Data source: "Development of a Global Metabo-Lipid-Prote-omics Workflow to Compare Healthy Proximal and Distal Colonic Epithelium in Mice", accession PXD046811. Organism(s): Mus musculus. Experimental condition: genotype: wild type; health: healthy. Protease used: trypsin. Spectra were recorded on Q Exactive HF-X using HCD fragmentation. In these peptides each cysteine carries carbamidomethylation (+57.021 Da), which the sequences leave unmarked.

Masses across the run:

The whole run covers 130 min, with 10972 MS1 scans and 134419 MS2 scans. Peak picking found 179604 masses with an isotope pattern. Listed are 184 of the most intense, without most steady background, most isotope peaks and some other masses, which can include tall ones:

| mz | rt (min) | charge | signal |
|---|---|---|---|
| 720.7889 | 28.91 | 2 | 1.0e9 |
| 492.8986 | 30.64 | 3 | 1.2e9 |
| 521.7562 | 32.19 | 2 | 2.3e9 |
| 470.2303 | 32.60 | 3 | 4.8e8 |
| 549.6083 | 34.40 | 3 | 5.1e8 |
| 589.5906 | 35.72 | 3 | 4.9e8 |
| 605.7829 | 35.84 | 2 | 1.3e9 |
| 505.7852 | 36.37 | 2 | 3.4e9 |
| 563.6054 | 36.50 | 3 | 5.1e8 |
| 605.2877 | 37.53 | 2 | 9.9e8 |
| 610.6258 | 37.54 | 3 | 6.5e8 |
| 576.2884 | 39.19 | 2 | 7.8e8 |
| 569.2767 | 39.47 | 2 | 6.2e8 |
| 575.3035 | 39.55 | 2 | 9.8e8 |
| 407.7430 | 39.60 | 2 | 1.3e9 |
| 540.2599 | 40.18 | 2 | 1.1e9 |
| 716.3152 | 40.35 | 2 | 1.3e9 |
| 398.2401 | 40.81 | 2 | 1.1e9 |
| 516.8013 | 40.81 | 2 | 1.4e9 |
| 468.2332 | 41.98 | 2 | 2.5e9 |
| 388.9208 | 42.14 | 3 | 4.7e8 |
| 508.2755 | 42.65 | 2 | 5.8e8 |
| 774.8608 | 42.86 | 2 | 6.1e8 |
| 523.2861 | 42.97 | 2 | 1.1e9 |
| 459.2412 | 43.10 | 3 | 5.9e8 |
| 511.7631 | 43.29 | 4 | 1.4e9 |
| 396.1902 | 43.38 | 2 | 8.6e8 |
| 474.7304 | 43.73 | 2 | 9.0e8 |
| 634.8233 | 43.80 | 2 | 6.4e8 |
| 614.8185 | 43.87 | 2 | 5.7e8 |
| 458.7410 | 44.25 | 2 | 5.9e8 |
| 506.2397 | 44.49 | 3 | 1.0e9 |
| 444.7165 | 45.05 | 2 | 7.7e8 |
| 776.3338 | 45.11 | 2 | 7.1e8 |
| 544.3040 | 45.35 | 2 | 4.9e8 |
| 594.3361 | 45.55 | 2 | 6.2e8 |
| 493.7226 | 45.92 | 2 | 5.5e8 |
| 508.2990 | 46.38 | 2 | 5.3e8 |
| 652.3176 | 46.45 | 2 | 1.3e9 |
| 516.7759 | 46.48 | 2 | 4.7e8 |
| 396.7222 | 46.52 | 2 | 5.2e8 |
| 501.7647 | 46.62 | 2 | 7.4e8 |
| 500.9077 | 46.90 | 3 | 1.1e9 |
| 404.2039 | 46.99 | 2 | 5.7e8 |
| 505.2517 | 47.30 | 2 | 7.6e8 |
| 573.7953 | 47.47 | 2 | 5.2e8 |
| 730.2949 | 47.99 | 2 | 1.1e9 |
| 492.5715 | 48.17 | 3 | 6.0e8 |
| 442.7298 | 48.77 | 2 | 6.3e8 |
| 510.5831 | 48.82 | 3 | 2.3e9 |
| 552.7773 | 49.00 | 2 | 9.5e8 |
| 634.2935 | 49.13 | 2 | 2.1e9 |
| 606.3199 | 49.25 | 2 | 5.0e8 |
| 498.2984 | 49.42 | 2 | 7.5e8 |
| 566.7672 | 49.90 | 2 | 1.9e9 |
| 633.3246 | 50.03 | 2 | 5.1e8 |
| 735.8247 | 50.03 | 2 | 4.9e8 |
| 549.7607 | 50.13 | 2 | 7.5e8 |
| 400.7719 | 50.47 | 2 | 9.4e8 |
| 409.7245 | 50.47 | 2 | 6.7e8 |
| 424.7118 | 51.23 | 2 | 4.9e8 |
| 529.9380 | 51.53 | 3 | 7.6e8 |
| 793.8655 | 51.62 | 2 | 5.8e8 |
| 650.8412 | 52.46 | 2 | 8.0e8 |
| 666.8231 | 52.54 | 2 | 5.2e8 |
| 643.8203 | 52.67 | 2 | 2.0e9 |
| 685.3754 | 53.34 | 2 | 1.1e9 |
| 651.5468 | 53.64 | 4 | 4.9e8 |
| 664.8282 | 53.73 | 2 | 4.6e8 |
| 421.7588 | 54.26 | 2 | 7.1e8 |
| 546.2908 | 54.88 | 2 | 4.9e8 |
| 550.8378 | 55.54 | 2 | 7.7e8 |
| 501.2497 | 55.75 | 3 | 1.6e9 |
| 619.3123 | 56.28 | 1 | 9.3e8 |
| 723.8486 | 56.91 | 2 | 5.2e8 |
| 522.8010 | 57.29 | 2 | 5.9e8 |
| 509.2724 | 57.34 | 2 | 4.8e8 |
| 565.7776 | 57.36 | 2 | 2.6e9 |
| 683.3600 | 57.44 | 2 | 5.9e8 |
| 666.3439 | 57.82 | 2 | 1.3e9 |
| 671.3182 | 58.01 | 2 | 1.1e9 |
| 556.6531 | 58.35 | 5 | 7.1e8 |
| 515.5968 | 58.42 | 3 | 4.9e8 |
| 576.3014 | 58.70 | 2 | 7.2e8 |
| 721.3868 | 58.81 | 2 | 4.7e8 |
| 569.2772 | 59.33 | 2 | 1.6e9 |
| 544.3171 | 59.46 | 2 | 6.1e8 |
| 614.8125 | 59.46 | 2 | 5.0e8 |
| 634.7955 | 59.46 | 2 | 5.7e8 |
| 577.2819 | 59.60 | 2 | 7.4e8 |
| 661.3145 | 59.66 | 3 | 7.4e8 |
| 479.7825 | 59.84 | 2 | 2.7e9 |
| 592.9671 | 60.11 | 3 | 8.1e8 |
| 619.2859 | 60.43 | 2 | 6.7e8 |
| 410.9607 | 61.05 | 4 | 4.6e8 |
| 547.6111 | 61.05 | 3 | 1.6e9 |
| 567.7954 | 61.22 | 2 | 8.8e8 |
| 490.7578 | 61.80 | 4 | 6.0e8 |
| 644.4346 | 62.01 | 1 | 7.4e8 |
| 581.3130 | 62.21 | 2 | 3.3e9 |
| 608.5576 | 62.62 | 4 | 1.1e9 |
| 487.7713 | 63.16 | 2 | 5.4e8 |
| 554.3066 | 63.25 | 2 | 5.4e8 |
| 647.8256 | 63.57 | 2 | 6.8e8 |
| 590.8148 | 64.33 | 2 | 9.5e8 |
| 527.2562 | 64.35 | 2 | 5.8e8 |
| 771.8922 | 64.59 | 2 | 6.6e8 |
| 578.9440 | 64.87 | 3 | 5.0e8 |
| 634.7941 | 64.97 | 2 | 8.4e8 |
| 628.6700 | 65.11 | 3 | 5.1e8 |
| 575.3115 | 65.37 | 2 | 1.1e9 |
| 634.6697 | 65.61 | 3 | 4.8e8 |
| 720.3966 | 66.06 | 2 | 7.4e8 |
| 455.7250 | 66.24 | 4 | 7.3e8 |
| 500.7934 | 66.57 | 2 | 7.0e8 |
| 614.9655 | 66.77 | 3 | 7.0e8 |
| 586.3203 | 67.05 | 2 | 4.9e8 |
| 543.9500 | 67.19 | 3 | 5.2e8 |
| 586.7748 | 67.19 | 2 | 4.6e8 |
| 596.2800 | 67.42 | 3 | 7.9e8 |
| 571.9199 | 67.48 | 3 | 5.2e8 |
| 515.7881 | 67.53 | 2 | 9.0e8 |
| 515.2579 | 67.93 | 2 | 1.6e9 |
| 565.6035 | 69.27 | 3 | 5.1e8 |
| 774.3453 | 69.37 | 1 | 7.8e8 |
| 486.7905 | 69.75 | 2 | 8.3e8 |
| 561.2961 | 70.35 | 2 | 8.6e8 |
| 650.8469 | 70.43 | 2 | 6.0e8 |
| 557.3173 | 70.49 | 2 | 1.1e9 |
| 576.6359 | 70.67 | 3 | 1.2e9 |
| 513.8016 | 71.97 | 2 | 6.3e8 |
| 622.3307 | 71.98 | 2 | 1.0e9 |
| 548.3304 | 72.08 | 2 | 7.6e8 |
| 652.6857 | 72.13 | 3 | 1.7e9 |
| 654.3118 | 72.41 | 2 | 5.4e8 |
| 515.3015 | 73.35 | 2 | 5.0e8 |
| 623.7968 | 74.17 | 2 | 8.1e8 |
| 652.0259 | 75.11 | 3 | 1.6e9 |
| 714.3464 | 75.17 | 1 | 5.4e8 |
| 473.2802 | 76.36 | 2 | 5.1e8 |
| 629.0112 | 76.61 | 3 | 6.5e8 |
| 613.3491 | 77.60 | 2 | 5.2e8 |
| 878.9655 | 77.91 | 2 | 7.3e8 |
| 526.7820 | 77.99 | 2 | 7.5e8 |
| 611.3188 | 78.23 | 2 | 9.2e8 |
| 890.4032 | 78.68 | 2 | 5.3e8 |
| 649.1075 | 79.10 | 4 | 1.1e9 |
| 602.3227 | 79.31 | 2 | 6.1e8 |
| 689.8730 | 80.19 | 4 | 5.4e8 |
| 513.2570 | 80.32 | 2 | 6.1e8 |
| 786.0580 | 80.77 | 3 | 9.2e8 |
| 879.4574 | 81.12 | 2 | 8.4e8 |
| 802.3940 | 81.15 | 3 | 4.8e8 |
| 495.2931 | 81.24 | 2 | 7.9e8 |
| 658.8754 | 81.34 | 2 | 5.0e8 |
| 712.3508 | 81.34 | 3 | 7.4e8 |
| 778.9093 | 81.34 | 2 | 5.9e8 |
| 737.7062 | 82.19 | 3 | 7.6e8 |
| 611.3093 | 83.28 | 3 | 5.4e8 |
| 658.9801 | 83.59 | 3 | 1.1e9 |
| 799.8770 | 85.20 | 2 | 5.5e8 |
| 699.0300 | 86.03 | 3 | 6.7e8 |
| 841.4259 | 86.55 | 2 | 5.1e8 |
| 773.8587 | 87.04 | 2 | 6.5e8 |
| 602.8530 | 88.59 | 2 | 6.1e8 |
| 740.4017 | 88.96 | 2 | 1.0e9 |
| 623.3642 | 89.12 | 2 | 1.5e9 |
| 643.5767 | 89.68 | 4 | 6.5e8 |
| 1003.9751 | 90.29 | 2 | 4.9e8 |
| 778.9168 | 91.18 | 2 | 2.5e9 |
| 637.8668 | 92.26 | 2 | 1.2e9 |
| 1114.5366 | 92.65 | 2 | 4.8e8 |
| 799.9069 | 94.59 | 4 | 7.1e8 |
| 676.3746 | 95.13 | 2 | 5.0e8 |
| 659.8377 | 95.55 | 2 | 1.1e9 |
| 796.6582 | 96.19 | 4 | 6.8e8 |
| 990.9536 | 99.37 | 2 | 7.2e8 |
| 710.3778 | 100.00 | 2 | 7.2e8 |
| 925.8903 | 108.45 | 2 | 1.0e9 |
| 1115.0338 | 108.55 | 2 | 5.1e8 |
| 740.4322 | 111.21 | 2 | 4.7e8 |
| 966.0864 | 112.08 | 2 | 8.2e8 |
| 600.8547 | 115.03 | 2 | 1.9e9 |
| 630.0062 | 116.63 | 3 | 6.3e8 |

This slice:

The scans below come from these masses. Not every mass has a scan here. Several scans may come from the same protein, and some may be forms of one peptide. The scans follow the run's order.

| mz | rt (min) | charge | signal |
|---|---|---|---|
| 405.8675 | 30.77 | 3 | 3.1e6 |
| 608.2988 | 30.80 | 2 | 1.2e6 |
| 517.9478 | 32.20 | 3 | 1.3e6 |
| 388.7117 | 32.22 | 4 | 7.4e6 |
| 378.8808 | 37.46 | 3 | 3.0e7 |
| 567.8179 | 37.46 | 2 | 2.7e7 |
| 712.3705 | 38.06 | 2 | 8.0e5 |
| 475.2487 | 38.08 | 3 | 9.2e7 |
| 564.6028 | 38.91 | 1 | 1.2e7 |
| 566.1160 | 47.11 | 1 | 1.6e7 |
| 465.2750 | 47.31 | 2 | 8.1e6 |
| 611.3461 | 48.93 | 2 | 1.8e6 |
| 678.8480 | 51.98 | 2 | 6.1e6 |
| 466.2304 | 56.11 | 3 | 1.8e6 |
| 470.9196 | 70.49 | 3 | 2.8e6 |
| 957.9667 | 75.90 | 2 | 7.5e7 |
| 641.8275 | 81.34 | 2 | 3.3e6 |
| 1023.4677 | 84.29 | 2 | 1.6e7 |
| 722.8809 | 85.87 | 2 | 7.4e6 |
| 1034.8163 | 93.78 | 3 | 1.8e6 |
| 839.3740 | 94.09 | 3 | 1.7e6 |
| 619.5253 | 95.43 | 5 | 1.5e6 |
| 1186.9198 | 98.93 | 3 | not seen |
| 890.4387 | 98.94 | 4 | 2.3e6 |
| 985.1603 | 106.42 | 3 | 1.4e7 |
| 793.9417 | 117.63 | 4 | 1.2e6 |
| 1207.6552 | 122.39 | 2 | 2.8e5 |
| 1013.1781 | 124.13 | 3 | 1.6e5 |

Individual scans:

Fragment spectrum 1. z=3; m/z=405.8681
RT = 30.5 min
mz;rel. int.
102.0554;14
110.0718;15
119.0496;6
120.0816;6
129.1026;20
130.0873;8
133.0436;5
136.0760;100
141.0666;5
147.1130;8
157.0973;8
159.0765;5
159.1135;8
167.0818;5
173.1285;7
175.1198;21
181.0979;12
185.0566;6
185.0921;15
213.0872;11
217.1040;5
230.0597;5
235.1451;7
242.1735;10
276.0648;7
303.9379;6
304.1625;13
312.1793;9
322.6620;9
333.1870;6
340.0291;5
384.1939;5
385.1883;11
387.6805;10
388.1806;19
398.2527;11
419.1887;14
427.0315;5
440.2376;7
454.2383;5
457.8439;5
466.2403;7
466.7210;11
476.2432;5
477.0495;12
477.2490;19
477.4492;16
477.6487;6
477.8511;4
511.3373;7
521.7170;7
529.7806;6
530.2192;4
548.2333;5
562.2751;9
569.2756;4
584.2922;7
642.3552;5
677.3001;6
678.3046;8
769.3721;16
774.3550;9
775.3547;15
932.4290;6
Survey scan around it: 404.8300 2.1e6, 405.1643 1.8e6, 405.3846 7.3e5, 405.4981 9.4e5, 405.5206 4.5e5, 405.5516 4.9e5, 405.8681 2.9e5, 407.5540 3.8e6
Call: PSVYGGAGGHGTR
Confidence: very strong
Annotated peaks:
110.0718 → imm(H)
136.0760 → imm(Y)
157.0973 → a2
167.0818 → b2-H2O
175.1198 → y1
185.0921 → b2
333.1870 → y3
385.1883 → y9++
466.7210 → y10++
584.2922 → y6
769.3721 → y9
932.4290 → y10

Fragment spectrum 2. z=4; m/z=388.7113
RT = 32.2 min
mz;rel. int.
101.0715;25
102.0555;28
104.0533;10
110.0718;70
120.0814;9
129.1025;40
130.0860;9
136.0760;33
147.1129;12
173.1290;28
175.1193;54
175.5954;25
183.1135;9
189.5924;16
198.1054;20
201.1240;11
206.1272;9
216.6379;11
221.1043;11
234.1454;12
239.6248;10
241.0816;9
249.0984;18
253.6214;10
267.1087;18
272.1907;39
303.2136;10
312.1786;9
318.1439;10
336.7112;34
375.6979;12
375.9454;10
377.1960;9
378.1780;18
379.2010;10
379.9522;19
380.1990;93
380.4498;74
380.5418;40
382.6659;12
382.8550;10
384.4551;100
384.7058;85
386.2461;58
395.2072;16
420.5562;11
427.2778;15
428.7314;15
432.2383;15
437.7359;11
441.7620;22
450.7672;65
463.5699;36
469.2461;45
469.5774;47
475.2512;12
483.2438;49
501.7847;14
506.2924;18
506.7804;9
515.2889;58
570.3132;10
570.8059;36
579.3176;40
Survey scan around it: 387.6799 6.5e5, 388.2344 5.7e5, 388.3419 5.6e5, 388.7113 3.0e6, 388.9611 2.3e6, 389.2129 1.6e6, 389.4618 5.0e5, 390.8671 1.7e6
Call: KEHQEEVEVLRR
Confidence: very strong
Annotated peaks:
101.0715 → imm(Q)
102.0555 → imm(E)
110.0718 → imm(H)
175.1193 → y1
189.5924 → b3-NH3++
198.1054 → b3++
249.0984 → internal EH-H2O
253.6214 → b4-NH3++
267.1087 → internal EH
272.1907 → y4++
318.1439 → b5-NH3++
336.7112 → y5++
377.1960 → b3-H2O
378.1780 → b3-NH3
382.6659 → b6-NH3++
384.4551 → precursor-NH3++++
384.7058 → precursor-NH3++++ iso1
386.2461 → y6++
395.2072 → b3
427.2778 → y3-NH3
432.2383 → y10+++
441.7620 → y7-H2O++
450.7672 → y7++
475.2512 → y11+++
506.7804 → y8-NH3++
515.2889 → y8++
570.3132 → y9-H2O++
570.8059 → y9-NH3++
579.3176 → y9++

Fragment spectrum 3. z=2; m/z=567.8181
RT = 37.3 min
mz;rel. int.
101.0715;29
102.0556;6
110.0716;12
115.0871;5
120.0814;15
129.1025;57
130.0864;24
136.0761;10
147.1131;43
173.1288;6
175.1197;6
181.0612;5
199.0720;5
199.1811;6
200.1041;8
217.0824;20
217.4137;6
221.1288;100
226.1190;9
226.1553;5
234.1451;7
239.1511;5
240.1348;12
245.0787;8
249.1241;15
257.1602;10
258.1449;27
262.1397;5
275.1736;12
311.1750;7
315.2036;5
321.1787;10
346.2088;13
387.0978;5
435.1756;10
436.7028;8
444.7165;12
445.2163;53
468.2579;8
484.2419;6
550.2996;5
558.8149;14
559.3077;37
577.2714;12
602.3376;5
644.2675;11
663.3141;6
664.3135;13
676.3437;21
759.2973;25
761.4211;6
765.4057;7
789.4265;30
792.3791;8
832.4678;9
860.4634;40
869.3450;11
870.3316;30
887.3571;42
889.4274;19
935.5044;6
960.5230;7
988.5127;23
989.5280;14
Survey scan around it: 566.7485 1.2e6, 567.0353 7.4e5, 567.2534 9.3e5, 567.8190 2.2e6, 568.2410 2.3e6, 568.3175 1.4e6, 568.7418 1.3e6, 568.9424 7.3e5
Call: QRYEVLAQK
Confidence: very strong
Annotated peaks:
101.0715 → a1
102.0556 → imm(E)
129.1025 → y1-H2O
130.0864 → y1-NH3
136.0761 → imm(Y)
147.1131 → y1
257.1602 → y2-H2O
258.1449 → y2-NH3
275.1736 → y2
346.2088 → y3
558.8149 → precursor-H2O++
559.3077 → precursor-NH3++
577.2714 → b4
676.3437 → b5
789.4265 → b6
832.4678 → a7
860.4634 → b7
960.5230 → a8
988.5127 → b8
Another precursor seems to contribute: TFQDCYSSK [z=2] - y2 234.1451, b2 249.1241, y3 321.1787, y4 484.2419, y5 644.2675, y6 759.2973, y7 887.3571

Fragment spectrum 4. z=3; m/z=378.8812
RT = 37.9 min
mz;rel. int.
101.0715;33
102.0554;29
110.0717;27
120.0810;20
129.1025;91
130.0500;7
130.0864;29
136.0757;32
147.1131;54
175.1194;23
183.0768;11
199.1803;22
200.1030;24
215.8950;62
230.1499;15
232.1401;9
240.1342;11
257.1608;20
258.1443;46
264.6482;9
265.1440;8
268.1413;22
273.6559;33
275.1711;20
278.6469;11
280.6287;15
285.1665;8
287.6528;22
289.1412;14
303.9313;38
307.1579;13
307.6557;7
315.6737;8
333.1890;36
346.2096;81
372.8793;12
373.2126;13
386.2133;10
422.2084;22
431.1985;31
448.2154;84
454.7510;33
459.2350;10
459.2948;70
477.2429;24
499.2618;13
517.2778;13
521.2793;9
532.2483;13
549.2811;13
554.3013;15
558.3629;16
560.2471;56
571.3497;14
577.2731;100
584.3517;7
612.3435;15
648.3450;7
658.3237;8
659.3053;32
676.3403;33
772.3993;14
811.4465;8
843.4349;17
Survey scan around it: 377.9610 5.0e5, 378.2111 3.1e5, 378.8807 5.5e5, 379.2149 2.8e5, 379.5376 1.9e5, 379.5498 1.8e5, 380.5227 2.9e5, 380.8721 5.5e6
Same neutral mass as scan 3, in a different charge state. Shared peaks include that scan's b4, b5, y1, y2 and y3.
Call: QRYEVLAQK
Confidence: very strong
Annotated peaks:
101.0715 → a1
102.0554 → imm(E)
129.1025 → y1-H2O
130.0864 → y1-NH3
136.0757 → imm(Y)
147.1131 → y1
200.1030 → internal AQ
230.1499 → y4++
257.1608 → y2-H2O
258.1443 → y2-NH3
268.1413 → b2-NH3
275.1711 → y2
280.6287 → b4-NH3++
285.1665 → b2
289.1412 → b4++
346.2096 → y3
372.8793 → precursor-H2O+++
373.2126 → precursor-H2O+++ iso1
386.2133 → b6-H2O++
431.1985 → b3-NH3
459.2948 → y4
549.2811 → a4
558.3629 → y5
560.2471 → b4-NH3
577.2731 → b4
648.3450 → a5
658.3237 → b5-H2O
659.3053 → b5-NH3
676.3403 → b5
772.3993 → b6-NH3
843.4349 → b7-NH3

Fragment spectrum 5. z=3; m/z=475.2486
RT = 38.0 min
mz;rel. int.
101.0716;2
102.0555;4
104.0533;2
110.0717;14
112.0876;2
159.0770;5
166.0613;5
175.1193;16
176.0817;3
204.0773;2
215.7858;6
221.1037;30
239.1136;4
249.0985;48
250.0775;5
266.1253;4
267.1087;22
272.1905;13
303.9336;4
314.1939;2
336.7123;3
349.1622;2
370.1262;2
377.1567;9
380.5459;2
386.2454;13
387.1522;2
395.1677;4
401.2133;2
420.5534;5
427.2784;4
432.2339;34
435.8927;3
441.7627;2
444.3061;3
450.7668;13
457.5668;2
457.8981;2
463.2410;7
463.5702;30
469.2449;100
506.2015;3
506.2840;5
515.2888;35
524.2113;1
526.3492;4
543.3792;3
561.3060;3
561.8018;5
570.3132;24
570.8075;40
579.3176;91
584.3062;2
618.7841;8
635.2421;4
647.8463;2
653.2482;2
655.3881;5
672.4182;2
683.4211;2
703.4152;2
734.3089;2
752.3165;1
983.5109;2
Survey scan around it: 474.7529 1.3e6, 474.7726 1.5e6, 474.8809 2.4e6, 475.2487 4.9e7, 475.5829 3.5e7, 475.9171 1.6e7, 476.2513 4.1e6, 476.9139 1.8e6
Relative to scan 2, this peptide measures about 128.09 Da lighter. Recurring here: scan 2's y1, y4++, y5++, y6++, y7++, y8++, y9++ and y10+++. Moved by the same mass: scan 2's b3 to 267.1087 (b2 here).
Call: EHQEEVEVLRR
Confidence: very strong
Annotated peaks:
101.0716 → imm(Q)
102.0555 → a1
110.0717 → imm(H)
112.0876 → imm(R-NH3)
175.1193 → y1
239.1136 → a2
249.0985 → b2-H2O
266.1253 → internal HQ
267.1087 → b2
272.1905 → y4++
314.1939 → y2-NH3
336.7123 → y5++
377.1567 → b3-H2O
386.2454 → y6++
387.1522 → internal QEE
395.1677 → b3
427.2784 → y3-NH3
432.2339 → y10+++
441.7627 → y7-H2O++
444.3061 → y3
450.7668 → y7++
469.2449 → precursor-H2O+++
506.2015 → b4-H2O
506.2840 → y8-H2O++
515.2888 → y8++
524.2113 → b4
526.3492 → y4-NH3
543.3792 → y4
570.3132 → y9-H2O++
570.8075 → y9-NH3++
579.3176 → y9++
635.2421 → b5-H2O
647.8463 → y10++
653.2482 → b5
655.3881 → y5-NH3
672.4182 → y5
734.3089 → b6-H2O
752.3165 → b6

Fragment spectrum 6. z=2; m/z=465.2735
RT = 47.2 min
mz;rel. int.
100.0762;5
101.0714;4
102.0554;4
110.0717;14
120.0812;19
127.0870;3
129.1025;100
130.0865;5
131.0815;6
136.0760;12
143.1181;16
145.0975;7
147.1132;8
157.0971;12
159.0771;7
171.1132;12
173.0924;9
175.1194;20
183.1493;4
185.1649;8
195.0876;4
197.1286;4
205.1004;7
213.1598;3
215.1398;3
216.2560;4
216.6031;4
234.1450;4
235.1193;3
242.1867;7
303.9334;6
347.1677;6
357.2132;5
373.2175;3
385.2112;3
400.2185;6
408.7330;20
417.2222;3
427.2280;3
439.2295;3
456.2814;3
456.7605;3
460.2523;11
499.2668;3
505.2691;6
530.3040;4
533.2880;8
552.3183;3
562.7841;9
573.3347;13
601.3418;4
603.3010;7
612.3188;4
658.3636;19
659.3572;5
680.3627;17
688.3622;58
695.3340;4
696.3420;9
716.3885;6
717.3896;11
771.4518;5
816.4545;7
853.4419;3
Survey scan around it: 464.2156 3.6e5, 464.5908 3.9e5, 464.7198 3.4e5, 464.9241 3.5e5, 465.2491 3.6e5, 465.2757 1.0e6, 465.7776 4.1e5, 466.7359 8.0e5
Call: IKDILGDR
Confidence: very strong
Annotated peaks:
175.1194 → y1
242.1867 → b2
347.1677 → y3
357.2132 → b3
400.2185 → y7-NH3++
408.7330 → y7++
456.7605 → precursor-NH3++
460.2523 → y4
573.3347 → y5
688.3622 → y6
816.4545 → y7

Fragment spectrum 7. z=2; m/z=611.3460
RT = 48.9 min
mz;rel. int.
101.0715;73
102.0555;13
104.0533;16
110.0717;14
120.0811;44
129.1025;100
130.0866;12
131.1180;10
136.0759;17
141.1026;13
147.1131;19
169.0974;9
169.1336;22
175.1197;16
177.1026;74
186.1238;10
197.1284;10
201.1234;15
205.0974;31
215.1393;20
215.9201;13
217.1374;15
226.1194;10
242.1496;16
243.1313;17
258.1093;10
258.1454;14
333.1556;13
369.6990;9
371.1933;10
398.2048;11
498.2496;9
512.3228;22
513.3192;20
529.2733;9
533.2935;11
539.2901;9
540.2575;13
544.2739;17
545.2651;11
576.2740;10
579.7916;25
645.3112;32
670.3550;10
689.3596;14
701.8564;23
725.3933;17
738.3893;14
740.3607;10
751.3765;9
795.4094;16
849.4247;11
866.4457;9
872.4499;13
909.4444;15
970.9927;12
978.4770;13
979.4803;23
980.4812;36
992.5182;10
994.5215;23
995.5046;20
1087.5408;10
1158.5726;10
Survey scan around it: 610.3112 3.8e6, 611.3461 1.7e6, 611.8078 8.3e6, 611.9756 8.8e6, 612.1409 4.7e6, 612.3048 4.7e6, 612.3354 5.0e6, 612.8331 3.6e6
Call: KVYDNLTLQK
Confidence: weak
Annotated peaks:
101.0715 → imm(Q)
129.1025 → y1-H2O
130.0866 → y1-NH3
136.0759 → imm(Y)
147.1131 → y1
258.1454 → y2-NH3
994.5215 → y8

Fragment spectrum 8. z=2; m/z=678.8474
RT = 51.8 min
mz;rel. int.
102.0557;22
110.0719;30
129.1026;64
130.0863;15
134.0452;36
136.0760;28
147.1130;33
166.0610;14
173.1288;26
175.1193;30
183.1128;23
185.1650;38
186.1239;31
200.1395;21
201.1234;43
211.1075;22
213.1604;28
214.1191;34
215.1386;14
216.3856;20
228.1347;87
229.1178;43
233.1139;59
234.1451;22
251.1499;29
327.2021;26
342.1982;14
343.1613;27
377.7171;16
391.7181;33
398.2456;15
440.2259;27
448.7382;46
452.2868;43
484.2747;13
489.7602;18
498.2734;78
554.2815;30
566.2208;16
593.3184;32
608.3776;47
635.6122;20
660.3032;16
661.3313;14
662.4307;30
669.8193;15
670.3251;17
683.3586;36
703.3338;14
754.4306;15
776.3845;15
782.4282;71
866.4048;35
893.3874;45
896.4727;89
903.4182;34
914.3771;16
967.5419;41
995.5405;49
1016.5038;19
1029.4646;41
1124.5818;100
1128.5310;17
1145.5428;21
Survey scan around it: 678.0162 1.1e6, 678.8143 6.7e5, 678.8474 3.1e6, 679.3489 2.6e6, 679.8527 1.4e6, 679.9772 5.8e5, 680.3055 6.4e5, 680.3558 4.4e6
Call: RQLGNNVNVEVD
Confidence: very strong
Annotated peaks:
102.0557 → imm(E)
134.0452 → y1
233.1139 → y2
343.1613 → internal NVE
391.7181 → b7++
440.2259 → b8-NH3++
448.7382 → b8++
489.7602 → b9-NH3++
498.2734 → b9++
554.2815 → b10-NH3++
683.3586 → b6
754.4306 → a7
782.4282 → b7
896.4727 → b8
967.5419 → a9
995.5405 → b9
1124.5818 → b10

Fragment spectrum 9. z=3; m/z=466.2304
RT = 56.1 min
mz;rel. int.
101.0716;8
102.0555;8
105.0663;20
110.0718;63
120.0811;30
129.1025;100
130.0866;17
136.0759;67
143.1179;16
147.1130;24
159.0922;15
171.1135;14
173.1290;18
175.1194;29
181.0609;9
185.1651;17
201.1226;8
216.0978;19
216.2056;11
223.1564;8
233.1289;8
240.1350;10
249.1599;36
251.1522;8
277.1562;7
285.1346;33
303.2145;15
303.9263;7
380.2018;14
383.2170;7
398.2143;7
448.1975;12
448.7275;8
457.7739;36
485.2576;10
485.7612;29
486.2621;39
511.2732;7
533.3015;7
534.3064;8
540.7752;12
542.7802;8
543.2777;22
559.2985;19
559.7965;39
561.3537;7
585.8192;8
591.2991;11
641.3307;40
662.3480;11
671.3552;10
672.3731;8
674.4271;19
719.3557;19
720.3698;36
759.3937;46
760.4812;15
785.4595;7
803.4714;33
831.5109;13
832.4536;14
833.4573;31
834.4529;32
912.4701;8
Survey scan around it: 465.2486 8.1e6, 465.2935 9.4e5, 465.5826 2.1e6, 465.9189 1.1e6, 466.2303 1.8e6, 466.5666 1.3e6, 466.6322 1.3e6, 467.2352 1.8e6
Call: SQTPSHPGWLMR
Confidence: very strong
Annotated peaks:
101.0716 → imm(Q)
110.0718 → imm(H)
159.0922 → imm(W)
175.1194 → y1
216.0978 → b2
380.2018 → y6++
448.7275 → y7++
540.7752 → y9++
591.2991 → y10++
662.3480 → y5
759.3937 → y6
Another precursor seems to contribute: KEIMLGLK [z=2] - y1 147.1130, b6 672.3731, y6 674.4271, b7 785.4595, y7 803.4714

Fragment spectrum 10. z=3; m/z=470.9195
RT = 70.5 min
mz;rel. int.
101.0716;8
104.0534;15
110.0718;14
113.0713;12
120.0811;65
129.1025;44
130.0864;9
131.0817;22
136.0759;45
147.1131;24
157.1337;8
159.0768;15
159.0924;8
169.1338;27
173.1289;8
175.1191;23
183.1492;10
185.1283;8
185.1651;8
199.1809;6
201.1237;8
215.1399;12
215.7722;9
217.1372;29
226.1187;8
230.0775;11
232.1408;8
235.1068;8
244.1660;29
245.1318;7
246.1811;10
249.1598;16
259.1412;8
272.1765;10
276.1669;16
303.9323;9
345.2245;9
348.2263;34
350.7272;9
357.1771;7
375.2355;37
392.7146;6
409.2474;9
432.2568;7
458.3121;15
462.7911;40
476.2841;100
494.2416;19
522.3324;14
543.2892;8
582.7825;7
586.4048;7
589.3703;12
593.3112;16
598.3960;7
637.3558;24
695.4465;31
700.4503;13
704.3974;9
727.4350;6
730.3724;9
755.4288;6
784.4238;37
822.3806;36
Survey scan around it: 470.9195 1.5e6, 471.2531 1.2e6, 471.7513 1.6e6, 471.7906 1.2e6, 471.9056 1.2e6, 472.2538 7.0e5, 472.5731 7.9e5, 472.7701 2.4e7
Call: KMSFVNDLTVTR
Confidence: very strong
Annotated peaks:
104.0534 → imm(M)
120.0811 → imm(F)
175.1191 → y1
259.1412 → y2-NH3
276.1669 → y2
375.2355 → y3
476.2841 → y4
494.2416 → b4
589.3703 → y5
593.3112 → b5
704.3974 → y6
822.3806 → b7
Another precursor seems to contribute: GTFDIYVK [z=2] - y1 147.1131, b2 159.0768, y2 246.1811, y3 409.2474, y4 522.3324, y5 637.3558, y6 784.4238

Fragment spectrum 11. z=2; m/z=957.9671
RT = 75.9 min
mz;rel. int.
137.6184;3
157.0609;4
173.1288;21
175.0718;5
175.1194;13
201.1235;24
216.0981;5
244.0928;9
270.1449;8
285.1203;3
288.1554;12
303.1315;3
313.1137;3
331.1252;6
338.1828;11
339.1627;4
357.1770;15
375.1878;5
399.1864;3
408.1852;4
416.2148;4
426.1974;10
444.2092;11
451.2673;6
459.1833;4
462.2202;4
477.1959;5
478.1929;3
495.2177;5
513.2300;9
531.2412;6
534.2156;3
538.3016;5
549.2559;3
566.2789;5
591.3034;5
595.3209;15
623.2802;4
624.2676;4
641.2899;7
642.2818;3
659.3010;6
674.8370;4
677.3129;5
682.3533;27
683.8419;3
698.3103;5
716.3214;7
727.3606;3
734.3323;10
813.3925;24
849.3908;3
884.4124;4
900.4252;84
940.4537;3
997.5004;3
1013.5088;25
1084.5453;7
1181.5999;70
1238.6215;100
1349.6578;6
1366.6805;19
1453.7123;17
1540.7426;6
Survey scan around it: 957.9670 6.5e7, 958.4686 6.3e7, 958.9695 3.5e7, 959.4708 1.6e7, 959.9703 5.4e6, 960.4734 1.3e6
Call: SLSSSSQGPALSMSGSLYR
Confidence: very strong
Annotated peaks:
157.0609 → internal SS-H2O
173.1288 → a2
175.0718 → internal SS
175.1194 → y1
201.1235 → b2
216.0981 → internal SQ
270.1449 → b3-H2O
285.1203 → internal SSQ-H2O
288.1554 → b3
303.1315 → internal SSQ
338.1828 → y2
357.1770 → b4-H2O
375.1878 → b4
444.2092 → b5-H2O
451.2673 → y3
462.2202 → b5
531.2412 → b6-H2O
538.3016 → y4
549.2559 → b6
591.3034 → y11++
595.3209 → y5
659.3010 → b7-H2O
674.8370 → y13-H2O++
677.3129 → b7
682.3533 → y6
683.8419 → y13++
716.3214 → b8-H2O
727.3606 → y14++
734.3323 → b8
813.3925 → y7
849.3908 → y17-NH3++
884.4124 → b10-H2O
900.4252 → y8
997.5004 → b11-H2O
1013.5088 → y9
1084.5453 → y10
1181.5999 → y11
1238.6215 → y12
1349.6578 → y13-NH3
1366.6805 → y13
1453.7123 → y14
1540.7426 → y15

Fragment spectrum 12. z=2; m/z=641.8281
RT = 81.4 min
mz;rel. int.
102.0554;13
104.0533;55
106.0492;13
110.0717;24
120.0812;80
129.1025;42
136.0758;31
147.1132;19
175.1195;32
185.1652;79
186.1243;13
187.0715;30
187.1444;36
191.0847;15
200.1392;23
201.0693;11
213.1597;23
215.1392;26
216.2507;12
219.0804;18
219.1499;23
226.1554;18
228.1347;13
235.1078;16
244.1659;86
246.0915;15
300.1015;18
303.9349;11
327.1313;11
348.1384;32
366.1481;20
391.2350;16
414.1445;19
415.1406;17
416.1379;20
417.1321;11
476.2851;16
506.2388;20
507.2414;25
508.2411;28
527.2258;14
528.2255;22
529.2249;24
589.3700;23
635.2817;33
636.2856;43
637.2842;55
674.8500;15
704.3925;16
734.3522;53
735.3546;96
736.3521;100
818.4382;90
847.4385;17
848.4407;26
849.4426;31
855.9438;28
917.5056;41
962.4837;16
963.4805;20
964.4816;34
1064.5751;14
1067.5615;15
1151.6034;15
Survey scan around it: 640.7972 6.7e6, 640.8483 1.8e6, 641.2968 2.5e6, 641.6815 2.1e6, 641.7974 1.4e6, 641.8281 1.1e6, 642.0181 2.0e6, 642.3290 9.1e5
Relative to scan 10, this peptide measures about 128.10 Da lighter. Recurring here: that scan's y1, y4, y5 and y6. Moved by the same mass: that scan's b4 to 366.1481 (b3 here).
Call: MSFVNDLTVTR
Confidence: very strong
Annotated peaks:
104.0533 → imm(M)
120.0812 → imm(F)
175.1195 → y1
191.0847 → a2
201.0693 → b2-H2O
219.0804 → b2
348.1384 → b3-H2O
366.1481 → b3
476.2851 → y4
589.3700 → y5
704.3925 → y6
818.4382 → y7
917.5056 → y8
1064.5751 → y9
1151.6034 → y10

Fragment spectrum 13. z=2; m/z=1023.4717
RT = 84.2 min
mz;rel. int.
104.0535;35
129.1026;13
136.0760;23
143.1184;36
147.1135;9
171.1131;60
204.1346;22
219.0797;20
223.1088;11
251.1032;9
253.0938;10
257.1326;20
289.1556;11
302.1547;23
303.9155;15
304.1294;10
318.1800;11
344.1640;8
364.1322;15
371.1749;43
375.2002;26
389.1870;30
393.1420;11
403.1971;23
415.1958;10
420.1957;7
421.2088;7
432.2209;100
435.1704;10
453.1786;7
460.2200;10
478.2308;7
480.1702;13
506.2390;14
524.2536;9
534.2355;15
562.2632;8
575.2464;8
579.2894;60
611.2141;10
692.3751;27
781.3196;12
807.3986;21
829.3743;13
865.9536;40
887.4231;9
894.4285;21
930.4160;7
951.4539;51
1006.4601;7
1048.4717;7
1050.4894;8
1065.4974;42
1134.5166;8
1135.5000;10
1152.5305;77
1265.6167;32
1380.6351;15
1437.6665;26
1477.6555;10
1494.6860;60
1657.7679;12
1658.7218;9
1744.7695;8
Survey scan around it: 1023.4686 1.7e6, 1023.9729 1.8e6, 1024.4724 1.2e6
Call: AVMSYGGDLSNGSDLFGGNGK
Confidence: very strong
Annotated peaks:
104.0535 → imm(M)
129.1026 → y1-H2O
136.0760 → imm(Y)
143.1184 → a2
147.1135 → y1
171.1131 → b2
204.1346 → y2
219.0797 → internal MS
223.1088 → internal SY-CO
251.1032 → internal SY
302.1547 → b3
318.1800 → y3
371.1749 → b4-H2O
375.2002 → y4
389.1870 → b4
393.1420 → internal YGGD
415.1958 → y5-NH3
432.2209 → y5
524.2536 → y11-H2O++
534.2355 → b5-H2O
562.2632 → y6-NH3
579.2894 → y6
692.3751 → y7
781.3196 → b8
807.3986 → y8
829.3743 → y17++
894.4285 → y9
951.4539 → y10
1048.4717 → y11-NH3
1065.4974 → y11
1134.5166 → y12-H2O
1135.5000 → y12-NH3
1152.5305 → y12
1265.6167 → y13
1380.6351 → y14
1437.6665 → y15
1477.6555 → y16-NH3
1494.6860 → y16
1657.7679 → y17
1744.7695 → y18

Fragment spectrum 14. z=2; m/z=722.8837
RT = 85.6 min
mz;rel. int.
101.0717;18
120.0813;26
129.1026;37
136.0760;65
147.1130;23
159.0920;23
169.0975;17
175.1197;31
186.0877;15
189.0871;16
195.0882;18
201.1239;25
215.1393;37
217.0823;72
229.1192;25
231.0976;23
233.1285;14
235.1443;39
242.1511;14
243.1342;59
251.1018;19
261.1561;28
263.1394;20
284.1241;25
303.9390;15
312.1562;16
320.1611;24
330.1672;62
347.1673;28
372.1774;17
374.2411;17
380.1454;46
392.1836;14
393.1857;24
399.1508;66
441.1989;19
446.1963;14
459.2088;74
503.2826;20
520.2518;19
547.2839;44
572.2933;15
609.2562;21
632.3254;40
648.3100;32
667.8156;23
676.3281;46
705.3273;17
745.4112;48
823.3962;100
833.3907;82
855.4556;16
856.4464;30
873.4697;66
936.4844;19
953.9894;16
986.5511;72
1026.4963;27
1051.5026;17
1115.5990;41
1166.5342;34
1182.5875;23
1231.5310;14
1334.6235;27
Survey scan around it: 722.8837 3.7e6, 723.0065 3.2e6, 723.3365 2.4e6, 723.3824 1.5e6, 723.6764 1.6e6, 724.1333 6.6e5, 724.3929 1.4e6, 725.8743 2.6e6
Call: TDLEIQIEELNK
Confidence: very strong
Annotated peaks:
101.0717 → imm(Q)
129.1026 → y1-H2O
147.1130 → y1
189.0871 → a2
217.0823 → b2
261.1561 → y2
312.1562 → b3-H2O
330.1672 → b3
372.1774 → internal IEE
374.2411 → y3
441.1989 → b4-H2O
459.2088 → b4
503.2826 → y4
572.2933 → b5
632.3254 → y5
745.4112 → y6
855.4556 → y7-H2O
856.4464 → y7-NH3
873.4697 → y7
986.5511 → y8
1115.5990 → y9
Another precursor seems to contribute: GHPDLQGQPADDIFESIGDR [z=3] - y1 175.1197, b2 195.0882, y3 347.1673, b5 520.2518, y5 547.2839, b6 648.3100, y6 676.3281, b7 705.3273, y7 823.3962, b8 833.3907, y8 936.4844, y9 1051.5026, y10 1166.5342, b12 1231.5310, y12 1334.6235

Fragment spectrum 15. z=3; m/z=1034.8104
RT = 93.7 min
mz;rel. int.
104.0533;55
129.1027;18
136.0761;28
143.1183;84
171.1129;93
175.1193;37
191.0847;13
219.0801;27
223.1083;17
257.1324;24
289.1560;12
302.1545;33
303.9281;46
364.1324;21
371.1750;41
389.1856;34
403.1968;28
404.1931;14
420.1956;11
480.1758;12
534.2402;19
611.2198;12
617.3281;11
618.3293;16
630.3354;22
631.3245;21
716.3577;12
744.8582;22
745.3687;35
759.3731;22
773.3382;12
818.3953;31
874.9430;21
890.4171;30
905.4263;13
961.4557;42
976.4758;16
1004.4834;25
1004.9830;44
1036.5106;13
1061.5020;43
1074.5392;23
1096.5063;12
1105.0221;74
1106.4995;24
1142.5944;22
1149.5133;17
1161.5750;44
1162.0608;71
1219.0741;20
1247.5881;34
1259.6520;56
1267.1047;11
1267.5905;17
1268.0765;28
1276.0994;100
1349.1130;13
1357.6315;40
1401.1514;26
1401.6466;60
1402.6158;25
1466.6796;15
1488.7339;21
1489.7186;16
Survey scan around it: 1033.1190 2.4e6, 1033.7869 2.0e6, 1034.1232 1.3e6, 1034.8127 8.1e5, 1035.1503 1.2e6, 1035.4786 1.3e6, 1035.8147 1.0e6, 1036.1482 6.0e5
Against scan 13, the neutral mass is about 1056.48 Da heavier. Recurring here: scan 13's b2, b3 and b4. Shifted by that mass, divided by the ion's charge: scan 13's y5 to 1488.7339 (y14 here), y17++ to 1357.6315 (y26++ here).
Call: AVMSYGGDLSNGSDLFGGN[Deamidated]GKLAMQNLNDR
Confidence: very strong
Annotated peaks:
104.0533 → imm(M)
136.0761 → imm(Y)
143.1183 → a2
171.1129 → b2
175.1193 → y1
191.0847 → internal MS-CO
219.0801 → internal MS
302.1545 → b3
371.1750 → b4-H2O
389.1856 → b4
404.1931 → y3
534.2402 → b5-H2O
630.3354 → y11++
631.3245 → y5
716.3577 → y13++
744.8582 → y14++
759.3731 → y6
818.3953 → y15++
874.9430 → y16++
890.4171 → y7
961.4557 → y8
1004.4834 → y19++
1004.9830 → y19++ iso1
1061.5020 → y20++
1074.5392 → y9
1096.5063 → y21-NH3++
1105.0221 → y21++
1161.5750 → y22++
1219.0741 → y23++
1247.5881 → y24++
1259.6520 → y11
1267.1047 → y25-H2O++
1267.5905 → y25-NH3++
1276.0994 → y25++
1349.1130 → y26-NH3++
1357.6315 → y26++
1401.1514 → y27++
1401.6466 → y27++ iso1
1466.6796 → y28++
1488.7339 → y14

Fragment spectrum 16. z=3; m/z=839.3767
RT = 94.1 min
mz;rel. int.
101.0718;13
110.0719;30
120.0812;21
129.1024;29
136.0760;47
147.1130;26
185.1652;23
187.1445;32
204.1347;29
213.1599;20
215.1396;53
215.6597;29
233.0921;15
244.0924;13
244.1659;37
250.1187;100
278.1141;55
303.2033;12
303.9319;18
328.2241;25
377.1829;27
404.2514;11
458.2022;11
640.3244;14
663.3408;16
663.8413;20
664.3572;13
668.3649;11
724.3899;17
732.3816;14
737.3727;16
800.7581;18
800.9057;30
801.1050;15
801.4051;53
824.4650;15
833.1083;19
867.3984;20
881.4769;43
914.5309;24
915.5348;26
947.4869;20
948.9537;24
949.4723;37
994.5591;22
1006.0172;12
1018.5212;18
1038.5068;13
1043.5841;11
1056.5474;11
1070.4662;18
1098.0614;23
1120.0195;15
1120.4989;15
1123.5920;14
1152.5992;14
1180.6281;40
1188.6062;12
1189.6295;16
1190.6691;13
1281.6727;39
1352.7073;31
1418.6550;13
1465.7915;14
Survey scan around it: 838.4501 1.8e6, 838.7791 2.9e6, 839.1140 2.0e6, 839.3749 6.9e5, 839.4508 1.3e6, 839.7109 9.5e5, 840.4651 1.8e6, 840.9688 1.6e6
Call: NYVDQYSEVCVQM[Oxidation]LMHMQPK
Confidence: weak
Other contenders: NYVDQYSEVCVQMLM[Oxidation]HMQPK (very weak)
Annotated peaks (top candidate):
101.0718 → imm(Q)
110.0719 → imm(H)
129.1024 → y1-H2O
136.0760 → imm(Y)
147.1130 → y1
244.1659 → y2
250.1187 → a2
278.1141 → b2
377.1829 → b3
640.3244 → y5
867.3984 → y14++
1070.4662 → y17++
1418.6550 → y11
Another precursor seems to contribute: DRADLPTLGFTHFQPAQLTTVGK [z=3] - y2 204.1347, y3 303.2033, y4 404.2514, b4 458.2022, y9 914.5309

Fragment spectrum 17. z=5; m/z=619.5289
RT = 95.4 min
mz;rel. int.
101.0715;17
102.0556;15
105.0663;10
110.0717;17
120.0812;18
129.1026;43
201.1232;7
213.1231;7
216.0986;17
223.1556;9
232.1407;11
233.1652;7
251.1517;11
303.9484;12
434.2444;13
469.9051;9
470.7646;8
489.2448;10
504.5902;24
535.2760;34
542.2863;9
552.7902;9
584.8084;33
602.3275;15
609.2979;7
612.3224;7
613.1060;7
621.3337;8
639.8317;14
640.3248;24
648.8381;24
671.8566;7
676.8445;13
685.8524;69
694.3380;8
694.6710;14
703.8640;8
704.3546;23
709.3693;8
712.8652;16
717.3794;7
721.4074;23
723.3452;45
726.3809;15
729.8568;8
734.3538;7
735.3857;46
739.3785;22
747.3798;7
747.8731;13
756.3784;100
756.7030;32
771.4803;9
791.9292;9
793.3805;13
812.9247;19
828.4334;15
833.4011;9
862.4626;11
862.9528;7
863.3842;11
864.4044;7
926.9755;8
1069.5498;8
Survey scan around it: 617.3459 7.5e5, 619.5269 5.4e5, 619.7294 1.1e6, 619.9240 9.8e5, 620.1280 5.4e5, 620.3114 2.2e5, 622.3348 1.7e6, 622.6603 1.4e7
Call: HIDDKVFLTTAEVISQQVSDKHLQEGR
Confidence: very strong
Annotated peaks:
101.0715 → imm(Q)
102.0556 → imm(E)
110.0717 → imm(H)
120.0812 → imm(F)
201.1232 → internal IS
216.0986 → internal SQ
223.1556 → a2
232.1407 → y2
251.1517 → b2
434.2444 → y7++
489.2448 → y4
504.5902 → y13+++
535.2760 → y9++
542.2863 → y14+++
584.8084 → y10++
602.3275 → y5
609.2979 → b5
612.3224 → b11-H2O++
621.3337 → b11++
639.8317 → y11-H2O++
640.3248 → y11-NH3++
648.8381 → y11++
676.8445 → b12-H2O++
685.8524 → b12++
703.8640 → y12-H2O++
704.3546 → y12-NH3++
709.3693 → y19+++
712.8652 → y12++
726.3809 → b13-H2O++
735.3857 → b13++
739.3785 → y6
747.3798 → y13-H2O++
747.8731 → y13-NH3++
756.3784 → y13++
791.9292 → b14++
812.9247 → y14++
862.4626 → y15++
926.9755 → y16++

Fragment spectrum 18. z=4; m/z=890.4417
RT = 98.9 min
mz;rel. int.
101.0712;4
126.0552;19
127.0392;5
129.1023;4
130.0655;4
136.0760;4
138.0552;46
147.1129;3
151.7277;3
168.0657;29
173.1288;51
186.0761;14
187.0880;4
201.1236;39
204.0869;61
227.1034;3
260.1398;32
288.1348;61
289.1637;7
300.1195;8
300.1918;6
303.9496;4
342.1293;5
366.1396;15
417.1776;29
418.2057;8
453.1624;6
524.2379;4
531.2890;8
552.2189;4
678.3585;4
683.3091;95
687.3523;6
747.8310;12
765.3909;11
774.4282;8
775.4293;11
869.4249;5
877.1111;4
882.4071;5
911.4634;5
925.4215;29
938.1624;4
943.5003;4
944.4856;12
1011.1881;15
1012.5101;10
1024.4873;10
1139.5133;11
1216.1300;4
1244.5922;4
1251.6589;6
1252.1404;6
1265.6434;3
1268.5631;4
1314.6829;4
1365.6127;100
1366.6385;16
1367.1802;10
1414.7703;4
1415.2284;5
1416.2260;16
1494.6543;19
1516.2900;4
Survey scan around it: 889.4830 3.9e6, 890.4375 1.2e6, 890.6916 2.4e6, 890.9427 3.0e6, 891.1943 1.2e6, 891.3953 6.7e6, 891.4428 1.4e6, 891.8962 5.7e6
Call: not identified

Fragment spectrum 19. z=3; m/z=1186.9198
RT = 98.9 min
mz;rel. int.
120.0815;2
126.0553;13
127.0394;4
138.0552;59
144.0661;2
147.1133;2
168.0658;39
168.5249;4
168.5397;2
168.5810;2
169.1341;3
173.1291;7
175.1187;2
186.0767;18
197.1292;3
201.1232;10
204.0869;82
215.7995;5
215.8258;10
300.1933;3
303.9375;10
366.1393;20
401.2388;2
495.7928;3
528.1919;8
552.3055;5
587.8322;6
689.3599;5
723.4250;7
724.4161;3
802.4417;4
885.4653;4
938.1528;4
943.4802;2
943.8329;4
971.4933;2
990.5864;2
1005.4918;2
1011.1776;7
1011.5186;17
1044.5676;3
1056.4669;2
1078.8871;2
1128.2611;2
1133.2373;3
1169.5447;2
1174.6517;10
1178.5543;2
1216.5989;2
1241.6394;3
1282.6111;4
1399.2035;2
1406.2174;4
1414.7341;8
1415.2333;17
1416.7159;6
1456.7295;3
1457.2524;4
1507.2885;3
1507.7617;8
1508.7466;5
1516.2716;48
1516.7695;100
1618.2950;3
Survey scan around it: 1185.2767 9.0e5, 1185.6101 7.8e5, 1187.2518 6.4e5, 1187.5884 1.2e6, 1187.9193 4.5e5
Call: TVVTEAGNLLKDN[Glycan:HexNAc2Hex2]ATQEEILHYLEK
Confidence: strong
Annotated peaks:
138.0552 → oxonium HexNAc fragment
144.0661 → oxonium HexNAc fragment
147.1133 → y1
168.0658 → oxonium HexNAc-2H2O
173.1291 → a2
186.0767 → oxonium HexNAc-H2O
201.1232 → b2
204.0869 → oxonium HexNAc
300.1933 → b3
366.1393 → oxonium HexHexNAc
401.2388 → b4
528.1919 → oxonium Hex2HexNAc
552.3055 → y4
689.3599 → y5
802.4417 → y6
885.4653 → b9
943.4802 → Y0+++
1005.4918 → b19-NH3++
1011.1776 → Y1+++
1011.5186 → Y1+++ iso1
1044.5676 → y8
1078.8871 → Y2+++
1414.7341 → Y0++
1415.2333 → Y0++ iso1
1456.7295 → y12-NH3
1516.2716 → Y1++
1516.7695 → Y1++ iso1

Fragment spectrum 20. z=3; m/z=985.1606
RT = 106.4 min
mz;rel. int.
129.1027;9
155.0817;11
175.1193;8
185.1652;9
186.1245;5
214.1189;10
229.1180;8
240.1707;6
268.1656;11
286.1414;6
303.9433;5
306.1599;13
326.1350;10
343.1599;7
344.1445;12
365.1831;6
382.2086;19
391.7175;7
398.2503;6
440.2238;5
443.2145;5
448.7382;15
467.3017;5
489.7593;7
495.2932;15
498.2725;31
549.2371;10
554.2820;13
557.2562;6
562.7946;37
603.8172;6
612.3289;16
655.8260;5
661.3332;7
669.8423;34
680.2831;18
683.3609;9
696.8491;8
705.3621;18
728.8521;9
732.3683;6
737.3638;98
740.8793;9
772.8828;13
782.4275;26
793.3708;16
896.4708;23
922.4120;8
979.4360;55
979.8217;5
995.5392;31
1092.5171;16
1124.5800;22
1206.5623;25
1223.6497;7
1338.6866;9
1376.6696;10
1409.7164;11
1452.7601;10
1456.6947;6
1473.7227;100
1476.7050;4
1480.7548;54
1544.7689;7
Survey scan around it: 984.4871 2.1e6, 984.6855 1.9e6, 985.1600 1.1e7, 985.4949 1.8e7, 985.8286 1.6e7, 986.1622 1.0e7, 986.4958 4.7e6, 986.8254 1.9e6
Relative to scan 8, this peptide measures about 1596.78 Da heavier. The peaks in common include scan 8's b6, b7, b7++, b8, b8++, b9, b9++ and b10.
Call: RQLGNNVNVEVDAAPGLNLGEIMNEMR
Confidence: very strong
Annotated peaks:
155.0817 → internal PG
175.1193 → y1
186.1245 → internal NV-CO
214.1189 → internal NV
229.1180 → internal VE
268.1656 → internal PGL
286.1414 → internal VDA
306.1599 → y2
326.1350 → internal EVD-H2O
343.1599 → internal NVE
344.1445 → internal EVD
382.2086 → internal PGLN
391.7175 → b7++
398.2503 → b3
440.2238 → b8-NH3++
443.2145 → internal VEVD
448.7382 → b8++
489.7593 → b9-NH3++
495.2932 → internal PGLNL
498.2725 → b9++
554.2820 → b10-NH3++
562.7946 → b10++
603.8172 → b11-NH3++
612.3289 → b11++
661.3332 → b12-NH3++
669.8423 → b12++
680.2831 → y5
683.3609 → b6
696.8491 → b13-NH3++
705.3621 → b13++
728.8521 → y13-NH3++
732.3683 → b14-NH3++
737.3638 → y13++
740.8793 → b14++
772.8828 → y14++
782.4275 → b7
793.3708 → y6
896.4708 → b8
922.4120 → y7
979.4360 → y8
995.5392 → b9
1092.5171 → y9
1124.5800 → b10
1206.5623 → y10
1223.6497 → b11
1338.6866 → b12
1376.6696 → y12
1409.7164 → b13
1452.7601 → a14
1456.6947 → y13-NH3
1473.7227 → y13
1480.7548 → b14
1544.7689 → y14

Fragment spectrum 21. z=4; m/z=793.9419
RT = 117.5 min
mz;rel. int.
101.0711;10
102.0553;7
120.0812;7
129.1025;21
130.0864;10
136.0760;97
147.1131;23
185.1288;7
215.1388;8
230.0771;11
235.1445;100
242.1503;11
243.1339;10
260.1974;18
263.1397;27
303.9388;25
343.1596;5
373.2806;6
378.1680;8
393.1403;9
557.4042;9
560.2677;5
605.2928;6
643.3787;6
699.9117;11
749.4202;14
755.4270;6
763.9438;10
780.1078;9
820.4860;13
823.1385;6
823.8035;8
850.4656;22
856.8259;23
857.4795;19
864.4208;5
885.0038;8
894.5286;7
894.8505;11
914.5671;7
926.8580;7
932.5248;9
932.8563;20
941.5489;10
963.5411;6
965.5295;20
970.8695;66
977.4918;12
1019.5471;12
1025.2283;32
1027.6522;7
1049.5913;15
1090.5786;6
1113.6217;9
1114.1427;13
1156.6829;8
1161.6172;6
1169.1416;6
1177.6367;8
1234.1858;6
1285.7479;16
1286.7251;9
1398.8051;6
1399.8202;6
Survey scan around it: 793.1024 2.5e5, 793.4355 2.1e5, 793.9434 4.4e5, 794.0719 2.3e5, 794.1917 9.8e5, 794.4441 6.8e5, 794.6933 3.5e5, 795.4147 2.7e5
Call: VYDNLTLQKTDLEIQIEELNKDLALLK
Confidence: very strong
Annotated peaks:
101.0711 → imm(Q)
102.0553 → imm(E)
129.1025 → y1-H2O
130.0864 → y1-NH3
136.0760 → imm(Y)
147.1131 → y1
185.1288 → internal LA
215.1388 → internal LT
230.0771 → internal DN
235.1445 → a2
242.1503 → internal LQ
243.1339 → internal LE
260.1974 → y2
263.1397 → b2
343.1596 → internal DNL
373.2806 → y3
378.1680 → b3
393.1403 → internal YDN
557.4042 → y5
605.2928 → b5
643.3787 → y11++
699.9117 → y12++
755.4270 → y13-NH3++
763.9438 → y13++
820.4860 → y14++
823.1385 → y21+++
856.8259 → y22+++
885.0038 → y15++
894.5286 → y23+++
914.5671 → y8
932.5248 → y24+++
932.8563 → y24+++ iso1
941.5489 → y16++
970.8695 → y25+++
1025.2283 → y26+++
1027.6522 → y9
1049.5913 → y18++
1113.6217 → y19++
1156.6829 → y10
1169.1416 → y20-NH3++
1234.1858 → y21++
1285.7479 → y11
1398.8051 → y12
1399.8202 → y12 iso1

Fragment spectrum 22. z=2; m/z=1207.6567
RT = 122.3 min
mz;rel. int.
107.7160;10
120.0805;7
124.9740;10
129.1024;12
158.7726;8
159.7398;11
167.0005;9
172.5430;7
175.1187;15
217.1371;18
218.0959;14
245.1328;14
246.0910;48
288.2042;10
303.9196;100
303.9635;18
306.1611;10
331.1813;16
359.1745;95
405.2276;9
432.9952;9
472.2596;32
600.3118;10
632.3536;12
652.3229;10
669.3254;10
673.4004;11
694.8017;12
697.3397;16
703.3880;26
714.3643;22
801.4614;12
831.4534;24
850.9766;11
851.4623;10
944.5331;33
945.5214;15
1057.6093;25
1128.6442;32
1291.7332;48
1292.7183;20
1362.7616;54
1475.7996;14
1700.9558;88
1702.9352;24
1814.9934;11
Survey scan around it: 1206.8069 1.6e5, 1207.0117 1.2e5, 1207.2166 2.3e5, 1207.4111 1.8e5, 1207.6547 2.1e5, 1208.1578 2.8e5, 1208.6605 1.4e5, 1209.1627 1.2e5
Call: NMLLQNPQLAYALLQAQVVMR
Confidence: very strong
Annotated peaks:
175.1187 → y1
217.1371 → internal ML-CO
218.0959 → a2
245.1328 → internal ML
246.0910 → b2
306.1611 → y2
331.1813 → a3
359.1745 → b3
405.2276 → y3
472.2596 → b4
600.3118 → b5
632.3536 → y5
697.3397 → b6-NH3
703.3880 → y6
714.3643 → b6
831.4534 → y7
850.9766 → y15++
944.5331 → y8
1057.6093 → y9
1128.6442 → y10
1291.7332 → y11
1362.7616 → y12
1700.9558 → y15
1814.9934 → y16

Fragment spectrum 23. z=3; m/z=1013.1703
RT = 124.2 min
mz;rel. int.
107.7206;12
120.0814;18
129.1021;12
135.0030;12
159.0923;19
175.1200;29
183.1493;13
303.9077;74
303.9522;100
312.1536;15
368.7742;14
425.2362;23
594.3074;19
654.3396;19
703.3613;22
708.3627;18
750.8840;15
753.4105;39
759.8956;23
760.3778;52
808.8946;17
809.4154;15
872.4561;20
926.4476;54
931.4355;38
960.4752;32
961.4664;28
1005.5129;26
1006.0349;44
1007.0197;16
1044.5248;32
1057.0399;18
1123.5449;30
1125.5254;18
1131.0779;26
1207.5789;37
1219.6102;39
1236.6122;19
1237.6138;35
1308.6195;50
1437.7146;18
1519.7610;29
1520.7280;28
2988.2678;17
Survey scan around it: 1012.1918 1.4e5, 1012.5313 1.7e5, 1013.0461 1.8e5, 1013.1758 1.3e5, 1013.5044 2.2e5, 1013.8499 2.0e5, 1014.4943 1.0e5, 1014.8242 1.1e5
Call: SYAFRGPFPPVWNPITYLDNNNLWR
Confidence: strong
Annotated peaks:
120.0814 → imm(F)
159.0923 → imm(W)
175.1200 → y1
703.3613 → b12++
750.8840 → y12-H2O++
759.8956 → y12++
760.3778 → b13++
808.8946 → b14++
926.4476 → b8
931.4355 → y7
1005.5129 → b9-H2O
1044.5248 → y8
1207.5789 → y9
1219.6102 → b11
1308.6195 → y10
1519.7610 → b13

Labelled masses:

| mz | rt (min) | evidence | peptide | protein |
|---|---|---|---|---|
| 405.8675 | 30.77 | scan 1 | PSVYGGAGGHGTR | Krt20 (or a close relative) |
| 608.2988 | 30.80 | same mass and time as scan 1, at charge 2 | PSVYGGAGGHGTR | Krt20 (or a close relative) |
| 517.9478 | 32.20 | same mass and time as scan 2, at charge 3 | KEHQEEVEVLRR | Krt20 (or a close relative) |
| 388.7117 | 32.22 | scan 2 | KEHQEEVEVLRR | Krt20 (or a close relative) |
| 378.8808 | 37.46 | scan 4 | QRYEVLAQK | Krt20 (or a close relative) |
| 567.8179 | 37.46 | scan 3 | QRYEVLAQK | Krt20 (or a close relative) |
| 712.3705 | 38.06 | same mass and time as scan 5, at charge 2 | EHQEEVEVLRR | Krt20 (or a close relative) |
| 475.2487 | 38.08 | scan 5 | EHQEEVEVLRR | Krt20 (or a close relative) |
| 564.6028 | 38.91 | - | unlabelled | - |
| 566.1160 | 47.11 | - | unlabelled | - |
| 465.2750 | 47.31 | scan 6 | IKDILGDR | Maob |
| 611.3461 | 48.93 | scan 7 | KVYDNLTLQK (uncertain) | Krt20 (or a close relative), if the peptide is right |
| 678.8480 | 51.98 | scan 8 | RQLGNNVNVEVD | Krt20 (or a close relative) |
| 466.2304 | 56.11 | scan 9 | SQTPSHPGWLMR | Insr |
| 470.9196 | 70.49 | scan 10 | KMSFVNDLTVTR | Apmap |
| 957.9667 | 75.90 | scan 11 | SLSSSSQGPALSMSGSLYR | Krt20 (or a close relative) |
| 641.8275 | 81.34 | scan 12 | MSFVNDLTVTR | Apmap |
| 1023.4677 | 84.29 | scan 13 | AVMSYGGDLSNGSDLFGGNGK | Krt20 (or a close relative) |
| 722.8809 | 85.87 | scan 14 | TDLEIQIEELNK | Krt20 (or a close relative) |
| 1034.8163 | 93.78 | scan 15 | AVMSYGGDLSNGSDLFGGN[Deamidated]GKLAMQNLNDR | Krt20 (or a close relative) |
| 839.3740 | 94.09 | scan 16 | NYVDQYSEVCVQM[Oxidation]LMHMQPK (site uncertain) | a variant or close relative of Psap |
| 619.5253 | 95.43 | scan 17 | HIDDKVFLTTAEVISQQVSDKHLQEGR | Me1 |
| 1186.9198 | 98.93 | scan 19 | TVVTEAGNLLKDN[Glycan:HexNAc2Hex2]ATQEEILHYLEK | Psap |
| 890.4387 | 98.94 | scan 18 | unlabelled | - |
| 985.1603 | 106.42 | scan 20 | RQLGNNVNVEVDAAPGLNLGEIMNEMR | Krt20 (or a close relative) |
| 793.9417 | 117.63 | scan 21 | VYDNLTLQKTDLEIQIEELNKDLALLK | Krt20 (or a close relative) |
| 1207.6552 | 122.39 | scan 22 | NMLLQNPQLAYALLQAQVVMR | Cstf2 (or a close relative) |
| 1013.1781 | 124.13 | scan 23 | SYAFRGPFPPVWNPITYLDNNNLWR | Maob |

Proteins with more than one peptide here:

- Scans 1, 2, 3, 4, 5, 8, 11, 13, 14, 15, 20 and 21: 11 peptides of Keratin, type I cytoskeletal 20 (Krt20, Q9D312). These scans cover residues 11-29, 40-52, 58-87 and 186-259 of its 431 residues. Scan 7 may belong here too.
- Scans 6 and 23: 2 peptides of Amine oxidase [flavin-containing] B (Maob, Q8BW75). These scans cover residues 96-120 and 221-228 of its 520 residues.
- Scans 10 and 12: 2 peptides of Adipocyte plasma membrane-associated protein (Apmap, Q9D7N9). These scans cover residues 195-206 of its 415 residues.
- Scans 16 and 19: 2 peptides of Prosaposin (Psap, Q61207) or of its close relatives.